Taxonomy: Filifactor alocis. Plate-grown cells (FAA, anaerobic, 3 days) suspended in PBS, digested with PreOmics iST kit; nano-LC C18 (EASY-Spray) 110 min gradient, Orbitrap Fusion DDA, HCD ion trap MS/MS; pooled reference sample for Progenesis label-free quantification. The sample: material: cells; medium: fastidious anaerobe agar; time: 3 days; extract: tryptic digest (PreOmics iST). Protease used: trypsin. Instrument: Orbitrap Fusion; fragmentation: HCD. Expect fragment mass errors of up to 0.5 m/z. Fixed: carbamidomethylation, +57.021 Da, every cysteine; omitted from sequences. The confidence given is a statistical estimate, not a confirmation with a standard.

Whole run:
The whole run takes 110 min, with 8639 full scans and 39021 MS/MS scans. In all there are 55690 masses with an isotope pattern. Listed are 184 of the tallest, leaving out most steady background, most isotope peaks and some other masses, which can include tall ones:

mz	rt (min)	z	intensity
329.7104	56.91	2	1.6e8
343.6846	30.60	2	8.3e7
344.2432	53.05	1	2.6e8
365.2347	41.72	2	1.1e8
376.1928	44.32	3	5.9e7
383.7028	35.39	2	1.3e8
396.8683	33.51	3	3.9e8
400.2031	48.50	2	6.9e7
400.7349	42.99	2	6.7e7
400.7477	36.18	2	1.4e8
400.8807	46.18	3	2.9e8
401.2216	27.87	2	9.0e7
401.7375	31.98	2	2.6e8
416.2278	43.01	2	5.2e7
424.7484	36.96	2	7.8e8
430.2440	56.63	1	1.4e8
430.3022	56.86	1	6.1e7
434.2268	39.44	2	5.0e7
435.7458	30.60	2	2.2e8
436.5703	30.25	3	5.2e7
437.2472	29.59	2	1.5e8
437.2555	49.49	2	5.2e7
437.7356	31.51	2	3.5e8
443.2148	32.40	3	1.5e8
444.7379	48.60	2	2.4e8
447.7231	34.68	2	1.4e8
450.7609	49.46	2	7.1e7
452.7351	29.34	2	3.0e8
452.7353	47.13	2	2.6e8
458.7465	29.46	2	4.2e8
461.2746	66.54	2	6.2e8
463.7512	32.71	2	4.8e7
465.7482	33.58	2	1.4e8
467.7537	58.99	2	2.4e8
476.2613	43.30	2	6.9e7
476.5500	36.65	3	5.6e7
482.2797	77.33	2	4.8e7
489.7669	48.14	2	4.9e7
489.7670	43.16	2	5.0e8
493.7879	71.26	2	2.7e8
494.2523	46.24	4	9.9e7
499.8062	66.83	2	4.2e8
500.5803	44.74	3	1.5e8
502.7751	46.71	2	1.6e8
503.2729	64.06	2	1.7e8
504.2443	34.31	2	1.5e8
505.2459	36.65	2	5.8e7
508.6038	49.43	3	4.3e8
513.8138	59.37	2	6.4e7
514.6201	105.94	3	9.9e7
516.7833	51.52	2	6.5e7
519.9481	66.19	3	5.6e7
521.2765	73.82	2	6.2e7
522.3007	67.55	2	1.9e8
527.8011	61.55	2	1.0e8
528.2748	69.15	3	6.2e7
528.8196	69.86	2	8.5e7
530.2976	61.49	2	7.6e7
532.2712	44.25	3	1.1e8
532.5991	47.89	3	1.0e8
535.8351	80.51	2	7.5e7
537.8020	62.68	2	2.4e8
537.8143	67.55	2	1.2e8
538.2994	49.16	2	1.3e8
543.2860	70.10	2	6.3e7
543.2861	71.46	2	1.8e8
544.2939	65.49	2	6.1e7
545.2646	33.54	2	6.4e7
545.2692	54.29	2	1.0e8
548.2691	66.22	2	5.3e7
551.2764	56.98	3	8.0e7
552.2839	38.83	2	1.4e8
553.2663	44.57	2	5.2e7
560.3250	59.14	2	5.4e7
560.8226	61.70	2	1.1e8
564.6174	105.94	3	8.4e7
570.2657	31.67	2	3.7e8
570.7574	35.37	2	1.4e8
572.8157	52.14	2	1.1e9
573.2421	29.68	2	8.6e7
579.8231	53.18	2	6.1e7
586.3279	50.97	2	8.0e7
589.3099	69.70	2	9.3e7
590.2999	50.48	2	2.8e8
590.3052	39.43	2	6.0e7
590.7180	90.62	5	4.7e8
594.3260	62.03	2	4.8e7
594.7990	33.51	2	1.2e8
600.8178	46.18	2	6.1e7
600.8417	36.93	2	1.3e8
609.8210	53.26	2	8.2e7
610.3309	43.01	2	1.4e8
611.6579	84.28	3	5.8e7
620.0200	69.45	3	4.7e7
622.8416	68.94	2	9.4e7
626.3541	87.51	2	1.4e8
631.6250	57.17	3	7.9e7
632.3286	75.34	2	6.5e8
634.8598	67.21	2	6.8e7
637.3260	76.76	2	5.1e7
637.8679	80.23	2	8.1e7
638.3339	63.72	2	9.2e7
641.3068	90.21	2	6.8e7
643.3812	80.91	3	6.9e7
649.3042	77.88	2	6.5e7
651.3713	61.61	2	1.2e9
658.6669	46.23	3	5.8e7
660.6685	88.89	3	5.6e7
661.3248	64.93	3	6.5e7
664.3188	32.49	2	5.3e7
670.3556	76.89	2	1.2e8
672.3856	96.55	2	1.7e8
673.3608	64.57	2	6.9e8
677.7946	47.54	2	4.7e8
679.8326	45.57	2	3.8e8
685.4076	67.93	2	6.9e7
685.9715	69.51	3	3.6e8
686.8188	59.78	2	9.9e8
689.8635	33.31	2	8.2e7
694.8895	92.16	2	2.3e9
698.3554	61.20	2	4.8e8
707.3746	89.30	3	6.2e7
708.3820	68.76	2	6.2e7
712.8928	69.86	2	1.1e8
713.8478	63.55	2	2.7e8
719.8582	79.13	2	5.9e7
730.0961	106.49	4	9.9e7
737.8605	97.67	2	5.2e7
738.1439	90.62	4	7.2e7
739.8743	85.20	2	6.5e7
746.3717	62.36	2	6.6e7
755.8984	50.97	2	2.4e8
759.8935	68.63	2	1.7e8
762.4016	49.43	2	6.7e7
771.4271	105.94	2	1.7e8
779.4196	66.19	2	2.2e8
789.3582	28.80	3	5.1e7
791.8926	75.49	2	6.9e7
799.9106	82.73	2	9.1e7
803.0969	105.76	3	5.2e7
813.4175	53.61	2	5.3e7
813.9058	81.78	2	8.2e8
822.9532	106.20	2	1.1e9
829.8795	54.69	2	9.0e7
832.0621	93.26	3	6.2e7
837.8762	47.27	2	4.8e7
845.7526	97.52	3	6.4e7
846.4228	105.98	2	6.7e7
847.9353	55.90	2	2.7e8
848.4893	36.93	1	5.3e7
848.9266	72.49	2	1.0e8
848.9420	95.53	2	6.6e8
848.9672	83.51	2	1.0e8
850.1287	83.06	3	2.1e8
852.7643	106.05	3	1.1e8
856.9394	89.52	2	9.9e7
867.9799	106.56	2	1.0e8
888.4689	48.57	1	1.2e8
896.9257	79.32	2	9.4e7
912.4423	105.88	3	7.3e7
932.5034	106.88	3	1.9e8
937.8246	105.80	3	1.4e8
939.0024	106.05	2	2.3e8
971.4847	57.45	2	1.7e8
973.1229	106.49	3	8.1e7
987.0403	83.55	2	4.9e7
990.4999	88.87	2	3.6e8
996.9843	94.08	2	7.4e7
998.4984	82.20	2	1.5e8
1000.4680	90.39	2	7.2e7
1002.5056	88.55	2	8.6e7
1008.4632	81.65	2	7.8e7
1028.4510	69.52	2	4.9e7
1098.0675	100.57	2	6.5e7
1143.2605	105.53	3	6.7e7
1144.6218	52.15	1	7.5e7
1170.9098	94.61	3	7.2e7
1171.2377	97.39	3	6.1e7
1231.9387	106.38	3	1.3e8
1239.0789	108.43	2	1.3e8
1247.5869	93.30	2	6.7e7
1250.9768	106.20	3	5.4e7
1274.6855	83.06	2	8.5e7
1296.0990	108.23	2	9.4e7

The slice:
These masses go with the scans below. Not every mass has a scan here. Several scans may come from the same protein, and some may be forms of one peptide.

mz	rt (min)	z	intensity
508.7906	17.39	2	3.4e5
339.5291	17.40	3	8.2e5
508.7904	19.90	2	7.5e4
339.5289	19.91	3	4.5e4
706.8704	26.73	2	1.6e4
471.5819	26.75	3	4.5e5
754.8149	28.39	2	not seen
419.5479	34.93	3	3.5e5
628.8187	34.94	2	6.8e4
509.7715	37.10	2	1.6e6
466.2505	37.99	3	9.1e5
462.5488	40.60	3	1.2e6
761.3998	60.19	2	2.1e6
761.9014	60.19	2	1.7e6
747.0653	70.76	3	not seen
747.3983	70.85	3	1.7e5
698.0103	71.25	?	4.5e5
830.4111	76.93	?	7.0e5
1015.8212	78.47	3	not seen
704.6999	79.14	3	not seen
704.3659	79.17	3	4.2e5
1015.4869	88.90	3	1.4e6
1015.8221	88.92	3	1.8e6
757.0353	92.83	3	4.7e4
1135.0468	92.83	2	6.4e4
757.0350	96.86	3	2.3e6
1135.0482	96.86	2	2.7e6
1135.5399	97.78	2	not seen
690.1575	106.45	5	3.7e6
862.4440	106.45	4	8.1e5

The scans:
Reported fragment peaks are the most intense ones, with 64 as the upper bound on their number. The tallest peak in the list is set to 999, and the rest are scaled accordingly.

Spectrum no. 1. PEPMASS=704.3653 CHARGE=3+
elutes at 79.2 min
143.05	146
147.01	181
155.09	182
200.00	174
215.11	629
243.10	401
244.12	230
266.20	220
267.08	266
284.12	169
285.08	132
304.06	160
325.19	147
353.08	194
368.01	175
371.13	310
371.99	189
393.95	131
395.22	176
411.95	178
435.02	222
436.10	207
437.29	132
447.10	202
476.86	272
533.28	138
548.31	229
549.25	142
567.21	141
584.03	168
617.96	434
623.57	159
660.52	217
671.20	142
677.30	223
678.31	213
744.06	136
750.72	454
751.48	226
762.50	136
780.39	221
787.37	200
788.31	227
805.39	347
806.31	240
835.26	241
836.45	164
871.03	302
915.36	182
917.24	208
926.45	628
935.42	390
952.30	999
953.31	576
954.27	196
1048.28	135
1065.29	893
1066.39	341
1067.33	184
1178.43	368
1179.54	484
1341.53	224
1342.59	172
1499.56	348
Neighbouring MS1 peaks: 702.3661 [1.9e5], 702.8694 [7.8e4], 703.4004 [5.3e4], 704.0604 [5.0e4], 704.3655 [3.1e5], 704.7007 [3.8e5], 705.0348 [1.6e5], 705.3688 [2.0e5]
Ions assigned:
y1: 147.01
y2: 284.12
y3: 447.10
y4: 548.31
y5: 677.30
y6: 805.39
y7: 952.30
y7^2: 476.86
y8: 1065.29
y8^2: 533.28
y9: 1178.43
y10: 1341.53
y10^2: 671.20
y12: 1499.56
y12^2: 750.72
y14^2: 835.26
y15^2: 871.03
y16^2: 935.42
b2: 243.10
b3: 371.13
y2-NH3: 267.08
y6-NH3: 788.31
y8-NH3: 1048.28
b3-H2O: 353.08
b9-H2O: 915.36
a2: 215.11
y7+i: 953.31
y8+i: 1066.39
y10+i: 1342.59
Hits:
1. LEQAGIGTYILFQETYHK, probability 0.99

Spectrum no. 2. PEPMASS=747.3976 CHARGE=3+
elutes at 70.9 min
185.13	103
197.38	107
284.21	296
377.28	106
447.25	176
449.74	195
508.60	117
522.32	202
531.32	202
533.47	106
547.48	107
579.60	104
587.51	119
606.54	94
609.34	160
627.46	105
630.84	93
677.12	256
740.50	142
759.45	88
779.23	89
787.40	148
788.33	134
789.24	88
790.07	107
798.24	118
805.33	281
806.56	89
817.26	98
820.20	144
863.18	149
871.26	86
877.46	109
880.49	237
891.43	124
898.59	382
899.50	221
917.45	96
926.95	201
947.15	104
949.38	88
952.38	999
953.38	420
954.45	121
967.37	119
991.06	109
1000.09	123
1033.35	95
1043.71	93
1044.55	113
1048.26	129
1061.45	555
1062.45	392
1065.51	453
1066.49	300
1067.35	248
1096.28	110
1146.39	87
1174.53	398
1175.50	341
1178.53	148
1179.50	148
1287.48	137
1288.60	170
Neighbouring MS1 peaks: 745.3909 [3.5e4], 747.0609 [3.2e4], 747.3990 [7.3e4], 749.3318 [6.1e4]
Ions assigned:
y2: 284.21
y3: 447.25
y5: 677.12
y6: 805.33
y7: 952.38
y8: 1065.51
y8^2: 533.47
y9: 1178.53
y15^2: 871.26
b6: 627.46
b7: 740.50
b9: 898.59
b9^2: 449.74
b10: 1061.45
b11: 1174.53
y6-H2O: 787.40
b6-H2O: 609.34
b9-H2O: 880.49
b10-H2O^2: 522.32
b9+i: 899.50
y7+i: 953.38
b10+i: 1062.45
y8+i: 1066.49
b11+i: 1175.50
Hits:
1. KLEQAGIGTYILFQETYHK picked at isotope +1, probability 0.99

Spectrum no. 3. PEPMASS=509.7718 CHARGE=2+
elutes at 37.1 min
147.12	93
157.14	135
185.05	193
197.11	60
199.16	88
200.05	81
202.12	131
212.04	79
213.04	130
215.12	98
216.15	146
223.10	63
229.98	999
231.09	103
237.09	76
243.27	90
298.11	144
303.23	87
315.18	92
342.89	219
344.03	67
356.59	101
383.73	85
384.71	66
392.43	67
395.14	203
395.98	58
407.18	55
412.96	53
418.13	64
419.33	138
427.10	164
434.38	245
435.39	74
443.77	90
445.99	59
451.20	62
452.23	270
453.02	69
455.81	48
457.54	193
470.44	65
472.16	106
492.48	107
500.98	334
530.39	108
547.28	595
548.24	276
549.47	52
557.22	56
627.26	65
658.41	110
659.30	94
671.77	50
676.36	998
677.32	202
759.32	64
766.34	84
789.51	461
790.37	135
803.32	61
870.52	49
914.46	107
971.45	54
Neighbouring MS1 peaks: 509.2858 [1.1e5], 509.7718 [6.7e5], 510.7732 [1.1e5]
Ions assigned:
y1: 147.12
y2: 303.23
y3: 434.38
y4: 547.28
y5: 676.36
y6: 789.51
y6^2: 395.14
y7^2: 452.23
b2: 229.98
b3: 342.89
b4: 472.16
y5-H2O: 658.41
b2-H2O: 212.04
b2-NH3: 213.04
a2: 202.12
a3: 315.18
a5: 557.22
prec-H2O^2: 500.98
y3+i: 435.39
y4+i: 548.24
y5+i: 677.32
y6+i: 790.37
Hits:
1. DNLELMRK, probability 0.99

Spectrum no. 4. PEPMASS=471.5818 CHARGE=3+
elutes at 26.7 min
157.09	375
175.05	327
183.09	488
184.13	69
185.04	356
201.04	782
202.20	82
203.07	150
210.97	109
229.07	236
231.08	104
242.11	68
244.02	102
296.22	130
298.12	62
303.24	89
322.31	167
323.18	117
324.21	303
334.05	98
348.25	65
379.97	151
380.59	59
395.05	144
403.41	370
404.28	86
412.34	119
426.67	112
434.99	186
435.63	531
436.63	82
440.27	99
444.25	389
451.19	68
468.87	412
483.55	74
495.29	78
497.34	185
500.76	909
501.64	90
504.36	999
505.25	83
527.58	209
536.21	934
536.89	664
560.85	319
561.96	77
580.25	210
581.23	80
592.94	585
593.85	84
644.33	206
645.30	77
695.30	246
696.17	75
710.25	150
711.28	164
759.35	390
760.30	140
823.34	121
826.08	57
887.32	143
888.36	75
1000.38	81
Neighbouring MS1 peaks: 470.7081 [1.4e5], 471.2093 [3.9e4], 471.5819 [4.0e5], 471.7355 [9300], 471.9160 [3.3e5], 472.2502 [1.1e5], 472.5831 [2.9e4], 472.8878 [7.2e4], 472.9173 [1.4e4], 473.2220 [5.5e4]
Ions assigned:
y1: 175.05
y2: 303.24
y3: 440.27
y4: 497.34
y5: 644.33
y6: 759.35
y7: 887.32
y7^2: 444.25
y8: 1000.38
y8^2: 500.76
y9^2: 536.21
y10^2: 592.94
b2: 229.07
y1-H2O: 157.09
b3-H2O: 324.21
a2: 201.04
y5+i: 645.30
y6+i: 760.30
y7+i: 888.36
Hits:
1. EVIALQDM[Oxidation]GHKR, probability 0.99

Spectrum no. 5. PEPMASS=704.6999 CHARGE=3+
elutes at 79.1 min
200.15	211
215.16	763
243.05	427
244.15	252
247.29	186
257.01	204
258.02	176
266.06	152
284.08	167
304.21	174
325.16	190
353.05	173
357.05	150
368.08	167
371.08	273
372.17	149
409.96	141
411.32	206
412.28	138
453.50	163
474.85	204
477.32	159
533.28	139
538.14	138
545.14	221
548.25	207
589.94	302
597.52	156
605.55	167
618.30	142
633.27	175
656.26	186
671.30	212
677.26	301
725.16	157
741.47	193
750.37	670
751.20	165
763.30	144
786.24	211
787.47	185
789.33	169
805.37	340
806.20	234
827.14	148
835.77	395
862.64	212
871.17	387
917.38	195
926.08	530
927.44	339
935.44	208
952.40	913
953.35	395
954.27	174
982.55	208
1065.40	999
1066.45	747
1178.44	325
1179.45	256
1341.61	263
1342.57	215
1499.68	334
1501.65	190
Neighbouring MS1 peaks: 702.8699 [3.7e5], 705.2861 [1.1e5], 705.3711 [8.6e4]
Ions assigned:
y2: 284.08
y4: 548.25
y5: 677.26
y6: 805.37
y7: 952.40
y8: 1065.40
y8^2: 533.28
y9: 1178.44
y9^2: 589.94
y10: 1341.61
y10^2: 671.30
y12: 1499.68
y12^2: 750.37
y14^2: 835.77
y15^2: 871.17
b2: 243.05
b3: 371.08
y2-H2O: 266.06
y12-H2O^2: 741.47
y16-H2O^2: 926.08
b3-H2O: 353.05
a2: 215.16
y16^2 or y7-NH3: 935.44
y7+i: 953.35
y8+i: 1066.45
y9+i: 1179.45
y10+i: 1342.57
Hits:
1. LEQAGIGTYILFQETYHK picked at isotope +1, probability 0.99

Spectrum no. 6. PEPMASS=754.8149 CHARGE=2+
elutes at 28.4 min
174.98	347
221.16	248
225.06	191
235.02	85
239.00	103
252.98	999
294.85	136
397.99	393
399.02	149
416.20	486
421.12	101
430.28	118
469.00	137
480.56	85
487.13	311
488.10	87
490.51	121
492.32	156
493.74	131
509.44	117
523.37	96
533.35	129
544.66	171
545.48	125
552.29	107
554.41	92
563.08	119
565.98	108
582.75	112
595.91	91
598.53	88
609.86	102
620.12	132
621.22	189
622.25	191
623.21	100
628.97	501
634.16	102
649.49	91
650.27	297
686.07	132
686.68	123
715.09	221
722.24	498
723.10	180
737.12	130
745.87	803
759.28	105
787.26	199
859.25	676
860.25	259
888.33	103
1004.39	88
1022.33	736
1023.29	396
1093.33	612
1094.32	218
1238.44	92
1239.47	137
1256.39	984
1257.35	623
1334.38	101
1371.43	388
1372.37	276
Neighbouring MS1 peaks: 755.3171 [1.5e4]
Ions assigned:
y1: 174.98
y3: 421.12
y5: 621.22
y6: 722.24
y7: 859.25
y7^2: 430.28
y8: 1022.33
y9: 1093.33
y10: 1256.39
y10^2: 628.97
y11: 1371.43
b2: 252.98
b3: 416.20
b4: 487.13
b5: 650.27
b6: 787.26
b7: 888.33
b9^2: 544.66
b11: 1334.38
y10-H2O: 1238.44
b2-H2O: 235.02
b3-H2O: 397.99
b4-H2O: 469.00
a2: 225.06
a5: 622.25
a6: 759.28
prec-H2O^2: 745.87
b3-H2O+i: 399.02
b4+i: 488.10
y6+i: 723.10
y7+i: 860.25
y8+i: 1023.29
y9+i: 1094.32
y10+i: 1257.35
y11+i: 1372.37
Hits:
1. HDYAYHTEAMDR, probability 0.99

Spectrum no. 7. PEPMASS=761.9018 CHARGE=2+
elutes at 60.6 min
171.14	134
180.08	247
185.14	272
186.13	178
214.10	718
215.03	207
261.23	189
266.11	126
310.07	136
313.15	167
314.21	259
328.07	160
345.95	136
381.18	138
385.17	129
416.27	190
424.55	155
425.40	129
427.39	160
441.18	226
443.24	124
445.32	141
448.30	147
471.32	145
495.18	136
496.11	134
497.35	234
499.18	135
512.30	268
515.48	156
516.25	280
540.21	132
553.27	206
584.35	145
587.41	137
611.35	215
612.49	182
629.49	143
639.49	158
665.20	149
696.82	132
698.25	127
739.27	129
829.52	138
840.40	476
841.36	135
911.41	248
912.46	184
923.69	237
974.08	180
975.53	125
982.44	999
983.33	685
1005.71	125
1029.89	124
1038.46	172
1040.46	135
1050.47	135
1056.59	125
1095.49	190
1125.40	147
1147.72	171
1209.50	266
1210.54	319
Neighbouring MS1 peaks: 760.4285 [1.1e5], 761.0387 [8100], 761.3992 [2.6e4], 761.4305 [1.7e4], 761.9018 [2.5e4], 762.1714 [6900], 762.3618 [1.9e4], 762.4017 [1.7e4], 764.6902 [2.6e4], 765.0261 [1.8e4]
Ions assigned:
y2: 310.07
y4: 553.27
y6: 739.27
y7: 840.40
y8: 911.41
y9: 982.44
y10: 1095.49
y11: 1209.50
b2: 214.10
b3: 313.15
b5: 540.21
b6: 611.35
a5: 512.30
y7+i: 841.36
y8+i: 912.46
y9+i: 983.33
Hits:
1. VNVNIAATSVENYK picked at isotope +1, probability 0.99

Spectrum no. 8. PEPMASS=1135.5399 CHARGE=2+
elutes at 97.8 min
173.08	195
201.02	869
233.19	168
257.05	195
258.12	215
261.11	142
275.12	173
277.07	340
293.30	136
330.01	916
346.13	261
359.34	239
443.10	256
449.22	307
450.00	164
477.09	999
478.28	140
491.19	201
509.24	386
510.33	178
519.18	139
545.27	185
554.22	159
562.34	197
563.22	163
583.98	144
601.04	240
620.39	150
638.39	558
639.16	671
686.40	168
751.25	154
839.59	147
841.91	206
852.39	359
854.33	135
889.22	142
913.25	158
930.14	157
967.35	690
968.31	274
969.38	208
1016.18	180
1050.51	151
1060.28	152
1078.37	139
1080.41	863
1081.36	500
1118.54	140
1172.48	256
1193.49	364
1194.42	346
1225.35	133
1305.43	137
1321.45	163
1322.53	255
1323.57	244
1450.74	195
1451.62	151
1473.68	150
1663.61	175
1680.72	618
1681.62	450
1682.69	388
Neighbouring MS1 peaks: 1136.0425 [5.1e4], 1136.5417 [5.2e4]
Ions assigned:
y2: 275.12
y3: 346.13
y4: 509.24
y5: 638.39
y6: 751.25
y7: 852.39
y8: 967.35
y9: 1080.41
y10: 1193.49
y11: 1322.53
y12: 1450.74
y14: 1680.72
b2: 201.02
b3: 330.01
b4: 477.09
y2-H2O: 257.05
y2-NH3: 258.12
y4-H2O: 491.19
y14-NH3: 1663.61
b9-NH3: 1060.28
b10-H2O: 1172.48
a2: 173.08
b4+i: 478.28
y4+i: 510.33
y8+i: 968.31
y9+i: 1081.36
y10+i: 1194.42
y11+i: 1323.57
y12+i: 1451.62
y14+i: 1681.62
Hits:
1. AEEFIN[Deamidated]DQEILDTIEYAQK, probability 0.60
2. AEEFINDQ[Deamidated]EILDTIEYAQK, probability 0.30
The site of the modification is ambiguous.

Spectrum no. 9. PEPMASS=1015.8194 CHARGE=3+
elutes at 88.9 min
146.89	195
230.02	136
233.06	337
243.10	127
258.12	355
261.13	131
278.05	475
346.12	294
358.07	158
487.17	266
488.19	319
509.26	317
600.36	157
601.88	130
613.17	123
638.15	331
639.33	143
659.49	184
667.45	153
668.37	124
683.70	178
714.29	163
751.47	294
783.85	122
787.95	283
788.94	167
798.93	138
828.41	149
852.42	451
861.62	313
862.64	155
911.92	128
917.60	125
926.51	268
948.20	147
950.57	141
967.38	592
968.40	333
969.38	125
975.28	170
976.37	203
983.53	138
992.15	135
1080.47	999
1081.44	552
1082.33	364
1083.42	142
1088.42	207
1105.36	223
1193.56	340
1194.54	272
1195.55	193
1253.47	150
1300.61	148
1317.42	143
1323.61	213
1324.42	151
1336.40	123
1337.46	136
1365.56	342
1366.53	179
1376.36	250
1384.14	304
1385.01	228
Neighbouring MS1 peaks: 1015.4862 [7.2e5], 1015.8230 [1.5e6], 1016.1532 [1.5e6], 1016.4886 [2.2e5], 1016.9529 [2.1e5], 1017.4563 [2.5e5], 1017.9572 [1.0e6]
Ions assigned:
y1: 146.89
y3: 346.12
y4: 509.26
y5: 638.15
y6: 751.47
y7: 852.42
y8: 967.38
y9: 1080.47
y10: 1193.56
y13^2: 783.85
y22^2: 1300.61
y23^2: 1336.40
b2: 278.05
b9: 976.37
b10: 1105.36
b12: 1365.56
b12^2: 683.70
b17^2: 983.53
y2-NH3: 258.12
b3-NH3: 358.07
b10-NH3 or b19-H2O^2: 1088.42
y5+i: 639.33
y8+i: 968.40
y9+i: 1081.44
y10+i: 1194.54
b12+i: 1366.53
Hits:
1. YNPASSRAEEFIN[Deamidated]DQEILDTIEYAQK, probability 0.35
2. YNPASSRAEEFINDQ[Deamidated]EILDTIEYAQK, probability 0.20
3. YNPASSRAEEFINDQEILDTIEYAQK picked at isotope +1, probability 0.15

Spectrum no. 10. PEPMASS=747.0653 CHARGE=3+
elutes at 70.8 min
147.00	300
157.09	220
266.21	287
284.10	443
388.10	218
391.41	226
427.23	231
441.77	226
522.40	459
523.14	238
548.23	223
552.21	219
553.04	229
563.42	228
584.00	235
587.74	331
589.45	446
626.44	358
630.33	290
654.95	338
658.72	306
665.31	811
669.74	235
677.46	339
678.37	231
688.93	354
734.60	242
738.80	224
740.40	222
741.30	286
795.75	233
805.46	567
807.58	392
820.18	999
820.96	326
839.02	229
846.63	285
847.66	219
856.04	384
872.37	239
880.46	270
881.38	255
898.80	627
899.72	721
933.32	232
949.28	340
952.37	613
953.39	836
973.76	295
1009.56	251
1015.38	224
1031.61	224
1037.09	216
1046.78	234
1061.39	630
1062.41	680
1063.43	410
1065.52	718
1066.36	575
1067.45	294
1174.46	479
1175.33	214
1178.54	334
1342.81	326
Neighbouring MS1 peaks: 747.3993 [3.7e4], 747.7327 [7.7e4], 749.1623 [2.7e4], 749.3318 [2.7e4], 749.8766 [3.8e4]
Compared with scan 1, the neutral mass is about 128.10 Da heavier. The peaks in common include scan 1's y1, y2, y4, y5, y6, y7, y8 and y9.
Ions assigned:
y1: 147.00
y2: 284.10
y4: 548.23
y5: 677.46
y6: 805.46
y7: 952.37
y8: 1065.52
y9: 1178.54
b7: 740.40
b10: 1061.39
b11: 1174.46
b11^2: 587.74
b15^2: 846.63
b5-H2O: 552.21
b9-H2O: 880.46
b10-H2O^2: 522.40
b18^2 or y18-H2O^2: 1046.78
y8+i: 1066.36
b11+i: 1175.33
Hits:
1. KLEQAGIGTYILFQETYHK, probability 0.99

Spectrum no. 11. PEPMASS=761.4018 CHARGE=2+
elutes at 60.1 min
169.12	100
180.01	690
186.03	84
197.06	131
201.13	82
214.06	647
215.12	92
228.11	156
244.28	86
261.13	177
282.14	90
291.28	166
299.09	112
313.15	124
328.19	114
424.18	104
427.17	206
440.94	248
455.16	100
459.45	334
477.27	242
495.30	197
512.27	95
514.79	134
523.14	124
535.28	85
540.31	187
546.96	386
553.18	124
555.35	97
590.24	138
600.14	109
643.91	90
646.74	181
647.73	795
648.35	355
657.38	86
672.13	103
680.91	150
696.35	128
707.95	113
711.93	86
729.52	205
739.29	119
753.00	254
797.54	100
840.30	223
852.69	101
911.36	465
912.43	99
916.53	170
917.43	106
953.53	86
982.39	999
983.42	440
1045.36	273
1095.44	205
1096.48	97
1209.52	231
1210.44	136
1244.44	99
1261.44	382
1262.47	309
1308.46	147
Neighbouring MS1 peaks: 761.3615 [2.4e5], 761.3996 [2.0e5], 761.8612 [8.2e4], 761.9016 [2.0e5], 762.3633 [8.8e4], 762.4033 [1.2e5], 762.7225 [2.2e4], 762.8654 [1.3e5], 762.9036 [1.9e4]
Ions assigned:
y3: 424.18
y4: 553.18
y6: 739.29
y7: 840.30
y8: 911.36
y9: 982.39
y10: 1095.44
y11: 1209.52
y12: 1308.46
y13^2: 711.93
b2: 214.06
b3: 313.15
b4: 427.17
b5: 540.31
b2-NH3: 197.06
b5-NH3: 523.14
a2: 186.03
a5: 512.27
y8+i: 912.43
y9+i: 983.42
y10+i: 1096.48
y11+i: 1210.44
Hits:
1. VNVNIAATSVENYK, probability 0.98

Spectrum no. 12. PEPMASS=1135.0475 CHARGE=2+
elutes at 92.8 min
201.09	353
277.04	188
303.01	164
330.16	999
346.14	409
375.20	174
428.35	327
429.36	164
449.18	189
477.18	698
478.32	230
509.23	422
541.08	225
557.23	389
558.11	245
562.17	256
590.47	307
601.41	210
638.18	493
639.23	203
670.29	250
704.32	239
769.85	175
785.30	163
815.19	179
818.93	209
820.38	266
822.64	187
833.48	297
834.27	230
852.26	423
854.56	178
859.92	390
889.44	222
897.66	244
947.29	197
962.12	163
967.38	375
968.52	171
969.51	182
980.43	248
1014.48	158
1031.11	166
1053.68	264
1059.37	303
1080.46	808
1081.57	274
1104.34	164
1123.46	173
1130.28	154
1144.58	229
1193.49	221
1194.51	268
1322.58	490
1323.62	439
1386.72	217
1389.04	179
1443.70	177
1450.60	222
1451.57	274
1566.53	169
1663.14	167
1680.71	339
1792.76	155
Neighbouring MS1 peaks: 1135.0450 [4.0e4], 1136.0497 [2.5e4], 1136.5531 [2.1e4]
Ions assigned:
y3: 346.14
y4: 509.23
y5: 638.18
y7: 852.26
y8: 967.38
y9: 1080.46
y9^2: 541.08
y10: 1193.49
y11: 1322.58
y12: 1450.60
y15: 1792.76
b2: 201.09
b3: 330.16
b4: 477.18
b5: 590.47
b6: 704.32
b8: 947.29
b9-NH3: 1059.37
a4: 449.18
a5: 562.17
b4+i: 478.32
y5+i: 639.23
y8+i: 968.52
y9+i: 1081.57
y11+i: 1323.62
Hits:
1. AEEFINDQEILDTIEYAQK, probability 0.99

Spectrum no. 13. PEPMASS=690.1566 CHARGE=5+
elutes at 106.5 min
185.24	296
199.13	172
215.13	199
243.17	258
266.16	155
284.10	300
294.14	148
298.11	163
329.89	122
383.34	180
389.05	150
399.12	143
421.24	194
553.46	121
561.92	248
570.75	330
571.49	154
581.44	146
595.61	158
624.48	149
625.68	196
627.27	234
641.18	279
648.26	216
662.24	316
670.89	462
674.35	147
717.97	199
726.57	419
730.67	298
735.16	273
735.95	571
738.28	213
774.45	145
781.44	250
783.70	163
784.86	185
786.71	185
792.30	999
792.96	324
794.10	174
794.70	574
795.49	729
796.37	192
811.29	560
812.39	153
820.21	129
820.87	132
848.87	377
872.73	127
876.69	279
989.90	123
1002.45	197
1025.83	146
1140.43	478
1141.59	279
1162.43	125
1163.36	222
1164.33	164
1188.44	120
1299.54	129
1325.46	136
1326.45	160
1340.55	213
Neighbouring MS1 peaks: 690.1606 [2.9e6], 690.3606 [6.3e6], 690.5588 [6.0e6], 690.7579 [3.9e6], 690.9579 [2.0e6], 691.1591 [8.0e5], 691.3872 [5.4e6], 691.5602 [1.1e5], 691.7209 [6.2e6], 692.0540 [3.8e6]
Ions assigned:
y2: 284.10
y3: 421.24
y5: 648.26
y6: 811.29
y9: 1140.43
y9^2: 570.75
y10^2: 627.27
y11: 1340.55
y11^2: 670.89
y13^2: 792.30
y14^2: 848.87
b3: 298.11
b11: 1162.43
b15^2: 794.70
b16^2: 876.69
b18^2: 989.90
y2-H2O: 266.16
y6+i: 812.39
y9+i: 1141.59
Hits:
1. LALESGEDPLHSPIEYILESIDTIYNIHHK, probability 0.99

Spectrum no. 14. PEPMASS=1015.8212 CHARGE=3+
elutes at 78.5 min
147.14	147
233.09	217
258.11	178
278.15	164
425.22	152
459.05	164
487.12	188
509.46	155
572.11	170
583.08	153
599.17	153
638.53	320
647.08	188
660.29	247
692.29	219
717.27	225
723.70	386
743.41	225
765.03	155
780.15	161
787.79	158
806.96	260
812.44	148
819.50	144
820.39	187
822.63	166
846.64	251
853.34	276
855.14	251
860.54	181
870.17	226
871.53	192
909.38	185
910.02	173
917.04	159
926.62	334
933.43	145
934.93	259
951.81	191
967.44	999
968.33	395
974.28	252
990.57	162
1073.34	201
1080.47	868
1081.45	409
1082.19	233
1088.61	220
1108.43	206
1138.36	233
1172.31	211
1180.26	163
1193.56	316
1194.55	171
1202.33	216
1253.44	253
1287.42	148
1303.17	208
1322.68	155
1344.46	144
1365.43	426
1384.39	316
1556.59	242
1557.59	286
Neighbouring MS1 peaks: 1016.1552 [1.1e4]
Ions assigned:
y1: 147.14
y8: 967.44
y9: 1080.47
y10: 1193.56
y11: 1322.68
y24^2: 1384.39
b2: 278.15
b12: 1365.43
b16^2: 926.62
y2-NH3: 258.11
b15-NH3^2 or b15-H2O^2: 853.34
y8+i: 968.33
y9+i: 1081.45
y10+i: 1194.55
Hits:
1. YNPASSRAEEFINDQEILDTIEYAQK picked at isotope +1, probability 0.85

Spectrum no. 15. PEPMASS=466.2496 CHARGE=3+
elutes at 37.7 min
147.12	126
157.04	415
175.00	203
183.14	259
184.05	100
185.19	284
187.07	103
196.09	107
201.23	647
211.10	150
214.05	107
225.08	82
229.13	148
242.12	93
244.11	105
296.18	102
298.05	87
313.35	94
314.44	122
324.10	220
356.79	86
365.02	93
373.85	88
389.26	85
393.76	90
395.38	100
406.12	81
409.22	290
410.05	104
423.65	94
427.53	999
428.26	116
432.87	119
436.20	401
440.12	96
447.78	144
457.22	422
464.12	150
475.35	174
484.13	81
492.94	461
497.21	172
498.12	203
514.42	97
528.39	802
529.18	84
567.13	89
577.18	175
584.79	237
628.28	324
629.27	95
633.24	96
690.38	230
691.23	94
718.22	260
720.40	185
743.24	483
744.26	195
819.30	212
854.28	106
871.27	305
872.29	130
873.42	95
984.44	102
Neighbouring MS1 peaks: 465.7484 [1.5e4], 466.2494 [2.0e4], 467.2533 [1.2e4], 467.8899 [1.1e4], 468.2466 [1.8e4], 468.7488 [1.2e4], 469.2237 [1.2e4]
Relative to scan 4, the neutral mass is about 16.00 Da lighter. Shared peaks include that scan's y1, y3 and y4. Moved by the same mass, divided by the ion's charge: scan 4's y5 to 628.28, y6 to 743.24, y7 to 871.27, y7^2 to 436.20, y8 to 984.44.
Ions assigned:
y1: 175.00
y3: 440.12
y4: 497.21
y5: 628.28
y6: 743.24
y7: 871.27
y7^2: 436.20
y8: 984.44
y8^2: 492.94
y9^2: 528.39
y10^2: 584.79
y1-H2O: 157.04
b3-H2O: 324.10
y5+i: 629.27
y6+i: 744.26
y7+i: 872.29
Hits:
1. EVIALQDMGHKR, probability 0.99

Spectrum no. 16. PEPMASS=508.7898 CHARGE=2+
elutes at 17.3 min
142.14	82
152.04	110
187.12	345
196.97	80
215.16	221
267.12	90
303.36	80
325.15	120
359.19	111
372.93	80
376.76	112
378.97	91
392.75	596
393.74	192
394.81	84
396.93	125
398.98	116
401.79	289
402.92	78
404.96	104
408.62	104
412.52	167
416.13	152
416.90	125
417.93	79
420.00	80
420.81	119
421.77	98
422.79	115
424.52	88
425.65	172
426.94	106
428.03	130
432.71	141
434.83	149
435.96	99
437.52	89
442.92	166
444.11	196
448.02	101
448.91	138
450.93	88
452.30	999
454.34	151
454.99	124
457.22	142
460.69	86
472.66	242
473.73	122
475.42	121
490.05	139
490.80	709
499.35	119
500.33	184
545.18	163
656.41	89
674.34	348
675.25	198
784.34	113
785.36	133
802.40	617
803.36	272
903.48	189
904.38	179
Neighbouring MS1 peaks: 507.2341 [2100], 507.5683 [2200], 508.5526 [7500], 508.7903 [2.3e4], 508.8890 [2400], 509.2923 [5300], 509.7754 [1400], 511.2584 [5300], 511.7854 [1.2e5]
Ions assigned:
y2: 303.36
y3: 416.13
y4: 545.18
y5: 674.34
y6: 802.40
y6^2: 401.79
y7: 903.48
y7^2: 452.30
b2: 215.16
y6-H2O^2: 392.75
b2-H2O: 196.97
b3-H2O: 325.15
a2: 187.12
y5+i: 675.25
y6+i: 803.36
Hits:
1. LTQEEIRK, probability 0.98

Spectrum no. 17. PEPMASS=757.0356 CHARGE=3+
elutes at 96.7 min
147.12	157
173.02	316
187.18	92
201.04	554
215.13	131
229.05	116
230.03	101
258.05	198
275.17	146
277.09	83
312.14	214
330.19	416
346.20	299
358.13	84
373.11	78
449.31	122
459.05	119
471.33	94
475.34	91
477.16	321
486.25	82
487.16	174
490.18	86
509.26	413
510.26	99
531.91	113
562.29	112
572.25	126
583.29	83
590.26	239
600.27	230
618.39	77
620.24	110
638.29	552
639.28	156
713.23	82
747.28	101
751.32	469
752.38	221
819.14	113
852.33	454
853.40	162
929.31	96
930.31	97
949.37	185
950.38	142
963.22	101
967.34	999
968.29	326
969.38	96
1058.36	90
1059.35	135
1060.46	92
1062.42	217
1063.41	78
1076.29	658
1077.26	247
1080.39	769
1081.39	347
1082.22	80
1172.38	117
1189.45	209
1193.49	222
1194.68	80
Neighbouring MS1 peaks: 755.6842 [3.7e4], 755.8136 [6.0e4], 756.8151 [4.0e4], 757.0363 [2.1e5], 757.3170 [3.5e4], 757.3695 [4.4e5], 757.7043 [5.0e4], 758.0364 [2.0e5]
The same neutral mass as scan 12, at another charge, but 4 min later. Shared peaks include scan 12's b5, y3, y4, y5, y7, y8, y9 and y10.
Ions assigned:
y1: 147.12
y2: 275.17
y3: 346.20
y4: 509.26
y5: 638.29
y6: 751.32
y7: 852.33
y8: 967.34
y9: 1080.39
y10: 1193.49
b2: 201.04
b3: 330.19
b4: 477.16
b5: 590.26
b9: 1076.29
b10: 1189.45
y2-NH3: 258.05
y5-H2O: 620.24
y8-H2O: 949.37
y9-H2O^2: 531.91
b3-H2O: 312.14
b4-H2O: 459.05
b5-H2O: 572.25
b8-H2O: 929.31
b8-NH3: 930.31
b9-H2O: 1058.36
a2: 173.02
b18^2 or y9-H2O: 1062.42
y4+i: 510.26
y5+i: 639.28
y6+i: 752.38
y7+i: 853.40
y8+i: 968.29
b9+i: 1077.26
y9+i: 1081.39
y10+i: 1194.68
Hits:
1. AEEFINDQEILDTIEYAQK, probability 0.99

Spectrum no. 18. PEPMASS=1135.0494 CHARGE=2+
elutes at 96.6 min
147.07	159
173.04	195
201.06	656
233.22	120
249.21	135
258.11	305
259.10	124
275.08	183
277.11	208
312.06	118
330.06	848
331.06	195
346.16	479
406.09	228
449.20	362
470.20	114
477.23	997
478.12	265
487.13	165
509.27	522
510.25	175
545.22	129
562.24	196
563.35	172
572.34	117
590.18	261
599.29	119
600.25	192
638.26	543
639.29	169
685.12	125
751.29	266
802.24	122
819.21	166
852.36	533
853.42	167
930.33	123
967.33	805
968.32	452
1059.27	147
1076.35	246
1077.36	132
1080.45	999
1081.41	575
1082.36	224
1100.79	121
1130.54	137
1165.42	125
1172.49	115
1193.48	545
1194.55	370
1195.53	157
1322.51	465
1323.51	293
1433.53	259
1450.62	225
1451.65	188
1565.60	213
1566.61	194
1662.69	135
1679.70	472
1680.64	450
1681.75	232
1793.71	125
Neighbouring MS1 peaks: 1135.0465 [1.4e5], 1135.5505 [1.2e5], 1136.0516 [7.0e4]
The same neutral mass as scan 17, in a different charge state and at about the same time. The peaks in common include scan 17's y3, y4, y5, y6, y7, y8, y9 and y10.
Ions assigned:
y1: 147.07
y2: 275.08
y3: 346.16
y4: 509.27
y5: 638.26
y6: 751.29
y7: 852.36
y8: 967.33
y9: 1080.45
y10: 1193.48
y11: 1322.51
y12: 1450.62
y13: 1565.60
y14: 1679.70
b2: 201.06
b3: 330.06
b4: 477.23
b5: 590.18
b7: 819.21
b9: 1076.35
y12-NH3: 1433.53
y14-NH3: 1662.69
b3-H2O: 312.06
b7-NH3: 802.24
b8-NH3: 930.33
b9-NH3: 1059.27
b10-NH3: 1172.49
a2: 173.04
a4: 449.20
a5: 562.24
b4+i: 478.12
y4+i: 510.25
y5+i: 639.29
y7+i: 853.42
y8+i: 968.32
b9+i: 1077.36
y9+i: 1081.41
y10+i: 1194.55
y11+i: 1323.51
y12+i: 1451.65
y13+i: 1566.61
y14+i: 1680.64
Hits:
1. AEEFINDQEILDTIEYAQK, probability 0.99

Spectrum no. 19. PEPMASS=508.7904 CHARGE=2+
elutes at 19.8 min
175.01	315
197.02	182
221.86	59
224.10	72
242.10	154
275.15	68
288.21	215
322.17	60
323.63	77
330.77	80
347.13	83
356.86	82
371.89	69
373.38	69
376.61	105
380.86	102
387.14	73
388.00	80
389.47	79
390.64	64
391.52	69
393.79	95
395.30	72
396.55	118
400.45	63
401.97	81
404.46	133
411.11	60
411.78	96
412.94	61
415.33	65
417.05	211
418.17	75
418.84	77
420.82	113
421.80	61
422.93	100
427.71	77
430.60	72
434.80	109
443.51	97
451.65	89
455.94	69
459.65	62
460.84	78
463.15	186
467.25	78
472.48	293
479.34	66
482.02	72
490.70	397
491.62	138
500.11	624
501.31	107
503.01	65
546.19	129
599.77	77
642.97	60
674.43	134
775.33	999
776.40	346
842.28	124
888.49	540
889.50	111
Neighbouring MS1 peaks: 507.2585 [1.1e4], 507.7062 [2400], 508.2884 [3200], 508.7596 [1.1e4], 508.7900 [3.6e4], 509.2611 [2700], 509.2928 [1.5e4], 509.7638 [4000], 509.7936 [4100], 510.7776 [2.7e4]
Ions assigned:
y1: 175.01
y2: 288.21
y3: 417.05
y4: 546.19
y5: 674.43
y6: 775.33
y7: 888.49
b2: 242.10
b7: 842.28
b2-H2O: 224.10
prec-H2O^2: 500.11
y3+i: 418.17
y6+i: 776.40
y7+i: 889.50
Hits:
1. KLTQEEIR, probability 0.99

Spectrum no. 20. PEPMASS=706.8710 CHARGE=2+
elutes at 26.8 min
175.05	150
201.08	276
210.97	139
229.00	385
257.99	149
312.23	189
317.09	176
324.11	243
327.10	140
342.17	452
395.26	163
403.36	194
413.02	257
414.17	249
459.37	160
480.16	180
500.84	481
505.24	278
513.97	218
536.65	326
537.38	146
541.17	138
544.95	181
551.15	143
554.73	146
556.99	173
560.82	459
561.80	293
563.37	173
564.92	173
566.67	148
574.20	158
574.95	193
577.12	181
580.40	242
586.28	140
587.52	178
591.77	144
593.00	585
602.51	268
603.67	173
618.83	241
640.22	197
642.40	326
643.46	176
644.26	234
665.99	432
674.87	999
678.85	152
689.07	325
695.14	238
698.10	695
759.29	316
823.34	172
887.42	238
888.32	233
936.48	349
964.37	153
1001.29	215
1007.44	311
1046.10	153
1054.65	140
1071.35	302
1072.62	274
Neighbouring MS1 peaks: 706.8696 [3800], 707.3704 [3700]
The same neutral mass as scan 4, at another charge and at about the same time. The peaks in common include scan 4's b2, y1, y5, y6, y7, y8^2, y9^2 and y10^2.
Ions assigned:
y1: 175.05
y5: 644.26
y6: 759.29
y7: 887.42
y8^2: 500.84
y9: 1071.35
y9^2: 536.65
y10^2: 593.00
y11^2: 642.40
b2: 229.00
b3: 342.17
b4: 413.02
y4-NH3: 480.16
b2-H2O: 210.97
b3-H2O: 324.11
b4-H2O: 395.26
a2: 201.08
prec-H2O^2: 698.10
Hits:
1. EVIALQDM[Oxidation]GHKR, probability 0.99

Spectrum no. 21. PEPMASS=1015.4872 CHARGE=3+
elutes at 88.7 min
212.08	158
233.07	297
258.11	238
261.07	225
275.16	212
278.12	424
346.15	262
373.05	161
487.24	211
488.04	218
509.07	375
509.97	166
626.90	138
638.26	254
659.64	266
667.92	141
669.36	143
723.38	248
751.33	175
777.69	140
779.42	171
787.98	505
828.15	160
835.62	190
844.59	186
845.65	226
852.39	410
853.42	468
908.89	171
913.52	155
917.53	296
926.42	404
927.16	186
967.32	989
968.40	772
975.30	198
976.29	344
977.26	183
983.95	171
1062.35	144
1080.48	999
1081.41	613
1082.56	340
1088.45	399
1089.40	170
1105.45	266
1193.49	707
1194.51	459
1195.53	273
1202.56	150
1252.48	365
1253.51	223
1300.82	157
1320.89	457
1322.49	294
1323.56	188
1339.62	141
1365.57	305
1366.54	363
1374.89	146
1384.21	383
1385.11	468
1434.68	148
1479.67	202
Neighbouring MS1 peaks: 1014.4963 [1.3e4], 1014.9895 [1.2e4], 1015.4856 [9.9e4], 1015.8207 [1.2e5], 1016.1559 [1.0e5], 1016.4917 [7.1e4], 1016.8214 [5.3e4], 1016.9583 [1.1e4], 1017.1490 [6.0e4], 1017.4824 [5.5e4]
Relative to scan 17, the neutral mass is about 775.35 Da heavier. Recurring here: that scan's y3, y4, y5, y6, y7, y8, y9 and y10. Moved by the same mass: that scan's b2 to 976.29 (b9 here), b3 to 1105.45 (b10 here), b4 to 1252.48 (b11 here), b5 to 1365.57 (b12 here).
Ions assigned:
y2: 275.16
y3: 346.15
y4: 509.07
y5: 638.26
y6: 751.33
y7: 852.39
y8: 967.32
y9: 1080.48
y10: 1193.49
y11: 1322.49
y24^2: 1384.21
b2: 278.12
b9: 976.29
b10: 1105.45
b11: 1252.48
b11^2: 626.90
b12: 1365.57
b13: 1479.67
b16^2: 926.42
y9-H2O: 1062.35
b2-NH3: 261.07
y4+i: 509.97
y8+i: 968.40
b9+i: 977.26
y9+i: 1081.41
y10+i: 1194.51
b11+i: 1253.51
y11+i: 1323.56
Hits:
1. YNPASSRAEEFINDQEILDTIEYAQK, probability 0.99

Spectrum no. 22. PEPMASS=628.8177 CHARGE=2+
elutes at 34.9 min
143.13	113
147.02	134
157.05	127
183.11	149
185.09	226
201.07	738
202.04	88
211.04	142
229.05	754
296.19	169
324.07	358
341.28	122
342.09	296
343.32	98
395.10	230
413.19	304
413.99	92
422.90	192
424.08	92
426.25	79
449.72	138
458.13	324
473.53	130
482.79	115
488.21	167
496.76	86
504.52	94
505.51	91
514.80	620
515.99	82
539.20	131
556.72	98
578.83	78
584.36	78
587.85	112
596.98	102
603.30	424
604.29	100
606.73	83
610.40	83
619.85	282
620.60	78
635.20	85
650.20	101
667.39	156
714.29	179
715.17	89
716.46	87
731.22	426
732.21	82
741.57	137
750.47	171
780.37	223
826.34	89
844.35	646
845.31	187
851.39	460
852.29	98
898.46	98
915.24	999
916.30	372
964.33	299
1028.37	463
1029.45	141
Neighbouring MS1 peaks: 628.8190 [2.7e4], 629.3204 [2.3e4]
Against scan 4, the neutral mass is about 156.10 Da lighter. Recurring here: scan 4's b2. Moved by the same mass: that scan's y2 to 147.02 (y1 here), y5 to 488.21 (y4 here), y6 to 603.30 (y5 here), y7 to 731.22 (y6 here), y8 to 844.35 (y7 here).
Ions assigned:
y1: 147.02
y4: 488.21
y5: 603.30
y6: 731.22
y7: 844.35
y7^2: 422.90
y8: 915.24
y8^2: 458.13
y9: 1028.37
y9^2: 514.80
b2: 229.05
b3: 342.09
b4: 413.19
y7-H2O: 826.34
b2-H2O: 211.04
b3-H2O: 324.07
b4-H2O: 395.10
a2: 201.07
prec-H2O^2: 619.85
prec-NH3^2: 620.60
b4+i: 413.99
y5+i: 604.29
y6+i: 732.21
y7+i: 845.31
y9+i: 1029.45
Hits:
1. EVIALQDM[Oxidation]GHK, probability 0.99

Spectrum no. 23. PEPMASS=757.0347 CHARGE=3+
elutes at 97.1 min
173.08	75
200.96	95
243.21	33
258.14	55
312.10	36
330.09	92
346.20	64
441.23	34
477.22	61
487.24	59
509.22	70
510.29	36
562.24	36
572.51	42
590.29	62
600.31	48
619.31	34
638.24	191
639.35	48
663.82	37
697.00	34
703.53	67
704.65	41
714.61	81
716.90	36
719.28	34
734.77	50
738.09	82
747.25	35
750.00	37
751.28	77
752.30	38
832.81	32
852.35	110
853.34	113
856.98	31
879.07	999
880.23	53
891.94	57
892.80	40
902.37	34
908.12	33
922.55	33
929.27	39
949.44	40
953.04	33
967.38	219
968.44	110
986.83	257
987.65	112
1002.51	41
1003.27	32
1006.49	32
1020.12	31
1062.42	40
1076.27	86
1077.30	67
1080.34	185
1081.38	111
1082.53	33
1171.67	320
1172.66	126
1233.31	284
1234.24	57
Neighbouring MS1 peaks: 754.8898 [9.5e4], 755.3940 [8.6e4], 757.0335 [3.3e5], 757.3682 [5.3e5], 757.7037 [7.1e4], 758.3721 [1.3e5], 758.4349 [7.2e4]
The same neutral mass as scan 12, in a different charge state, but 4 min later. Shared peaks include that scan's b4, b5, y3, y4, y5, y7, y8 and y9.
Ions assigned:
y3: 346.20
y4: 509.22
y5: 638.24
y7: 852.35
y8: 967.38
y9: 1080.34
b2: 200.96
b3: 330.09
b4: 477.22
b5: 590.29
b9: 1076.27
y2-NH3: 258.14
y8-H2O: 949.44
b3-H2O: 312.10
b8-H2O: 929.27
a2: 173.08
a5: 562.24
y5+i: 639.35
y8+i: 968.44
b9+i: 1077.30
y9+i: 1081.38
Hits:
1. AEEFINDQEILDTIEYAQK, probability 0.99

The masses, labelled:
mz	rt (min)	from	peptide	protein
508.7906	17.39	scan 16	LTQEEIRK	hydG
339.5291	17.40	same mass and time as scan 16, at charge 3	LTQEEIRK	hydG
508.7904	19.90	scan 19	KLTQEEIR	hydG
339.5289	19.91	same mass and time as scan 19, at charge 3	KLTQEEIR	hydG
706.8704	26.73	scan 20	EVIALQDM[Oxidation]GHKR	hydG
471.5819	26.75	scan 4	EVIALQDM[Oxidation]GHKR	hydG
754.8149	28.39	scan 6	HDYAYHTEAMDR	hydG
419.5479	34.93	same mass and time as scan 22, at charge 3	EVIALQDM[Oxidation]GHK	hydG
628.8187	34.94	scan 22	EVIALQDM[Oxidation]GHK	hydG
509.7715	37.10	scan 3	DNLELMRK	hydG
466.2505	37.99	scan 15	EVIALQDMGHKR	hydG
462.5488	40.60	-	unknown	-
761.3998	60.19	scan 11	VNVNIAATSVENYK	hydG
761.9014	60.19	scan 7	VNVNIAATSVENYK picked at isotope +1	hydG
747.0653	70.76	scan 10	KLEQAGIGTYILFQETYHK	hydG
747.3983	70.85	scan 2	KLEQAGIGTYILFQETYHK picked at isotope +1	hydG
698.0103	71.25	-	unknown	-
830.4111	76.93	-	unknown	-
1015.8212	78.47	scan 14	YNPASSRAEEFINDQEILDTIEYAQK picked at isotope +1	hydG
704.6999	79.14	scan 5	LEQAGIGTYILFQETYHK picked at isotope +1	hydG
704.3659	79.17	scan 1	LEQAGIGTYILFQETYHK	hydG
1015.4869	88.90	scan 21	YNPASSRAEEFINDQEILDTIEYAQK	hydG
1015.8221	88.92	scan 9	YNPASSRAEEFIN[Deamidated]DQEILDTIEYAQK (only a guess)	hydG, if the peptide is right
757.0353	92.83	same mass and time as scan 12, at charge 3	AEEFINDQEILDTIEYAQK	hydG
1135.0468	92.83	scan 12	AEEFINDQEILDTIEYAQK	hydG
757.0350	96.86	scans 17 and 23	AEEFINDQEILDTIEYAQK	hydG
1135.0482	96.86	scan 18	AEEFINDQEILDTIEYAQK	hydG
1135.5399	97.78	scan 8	AEEFIN[Deamidated]DQEILDTIEYAQK (site uncertain)	hydG
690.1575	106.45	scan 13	LALESGEDPLHSPIEYILESIDTIYNIHHK	hydG
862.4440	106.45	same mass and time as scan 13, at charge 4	LALESGEDPLHSPIEYILESIDTIYNIHHK	hydG

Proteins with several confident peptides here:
- Scans 1, 2, 3, 4, 5, 6, 7, 8, 10, 11, 12, 13, 14, 15, 16, 17, 18, 19, 20, 21, 22 and 23: 12 peptides of Iron-only hydrogenase maturation rSAM protein HydG (hydG, D6GSQ0). These scans cover residues 4-29, 32-39, 118-168, 175-207 and 220-231 of its 474 residues. Scan 9 may belong here too.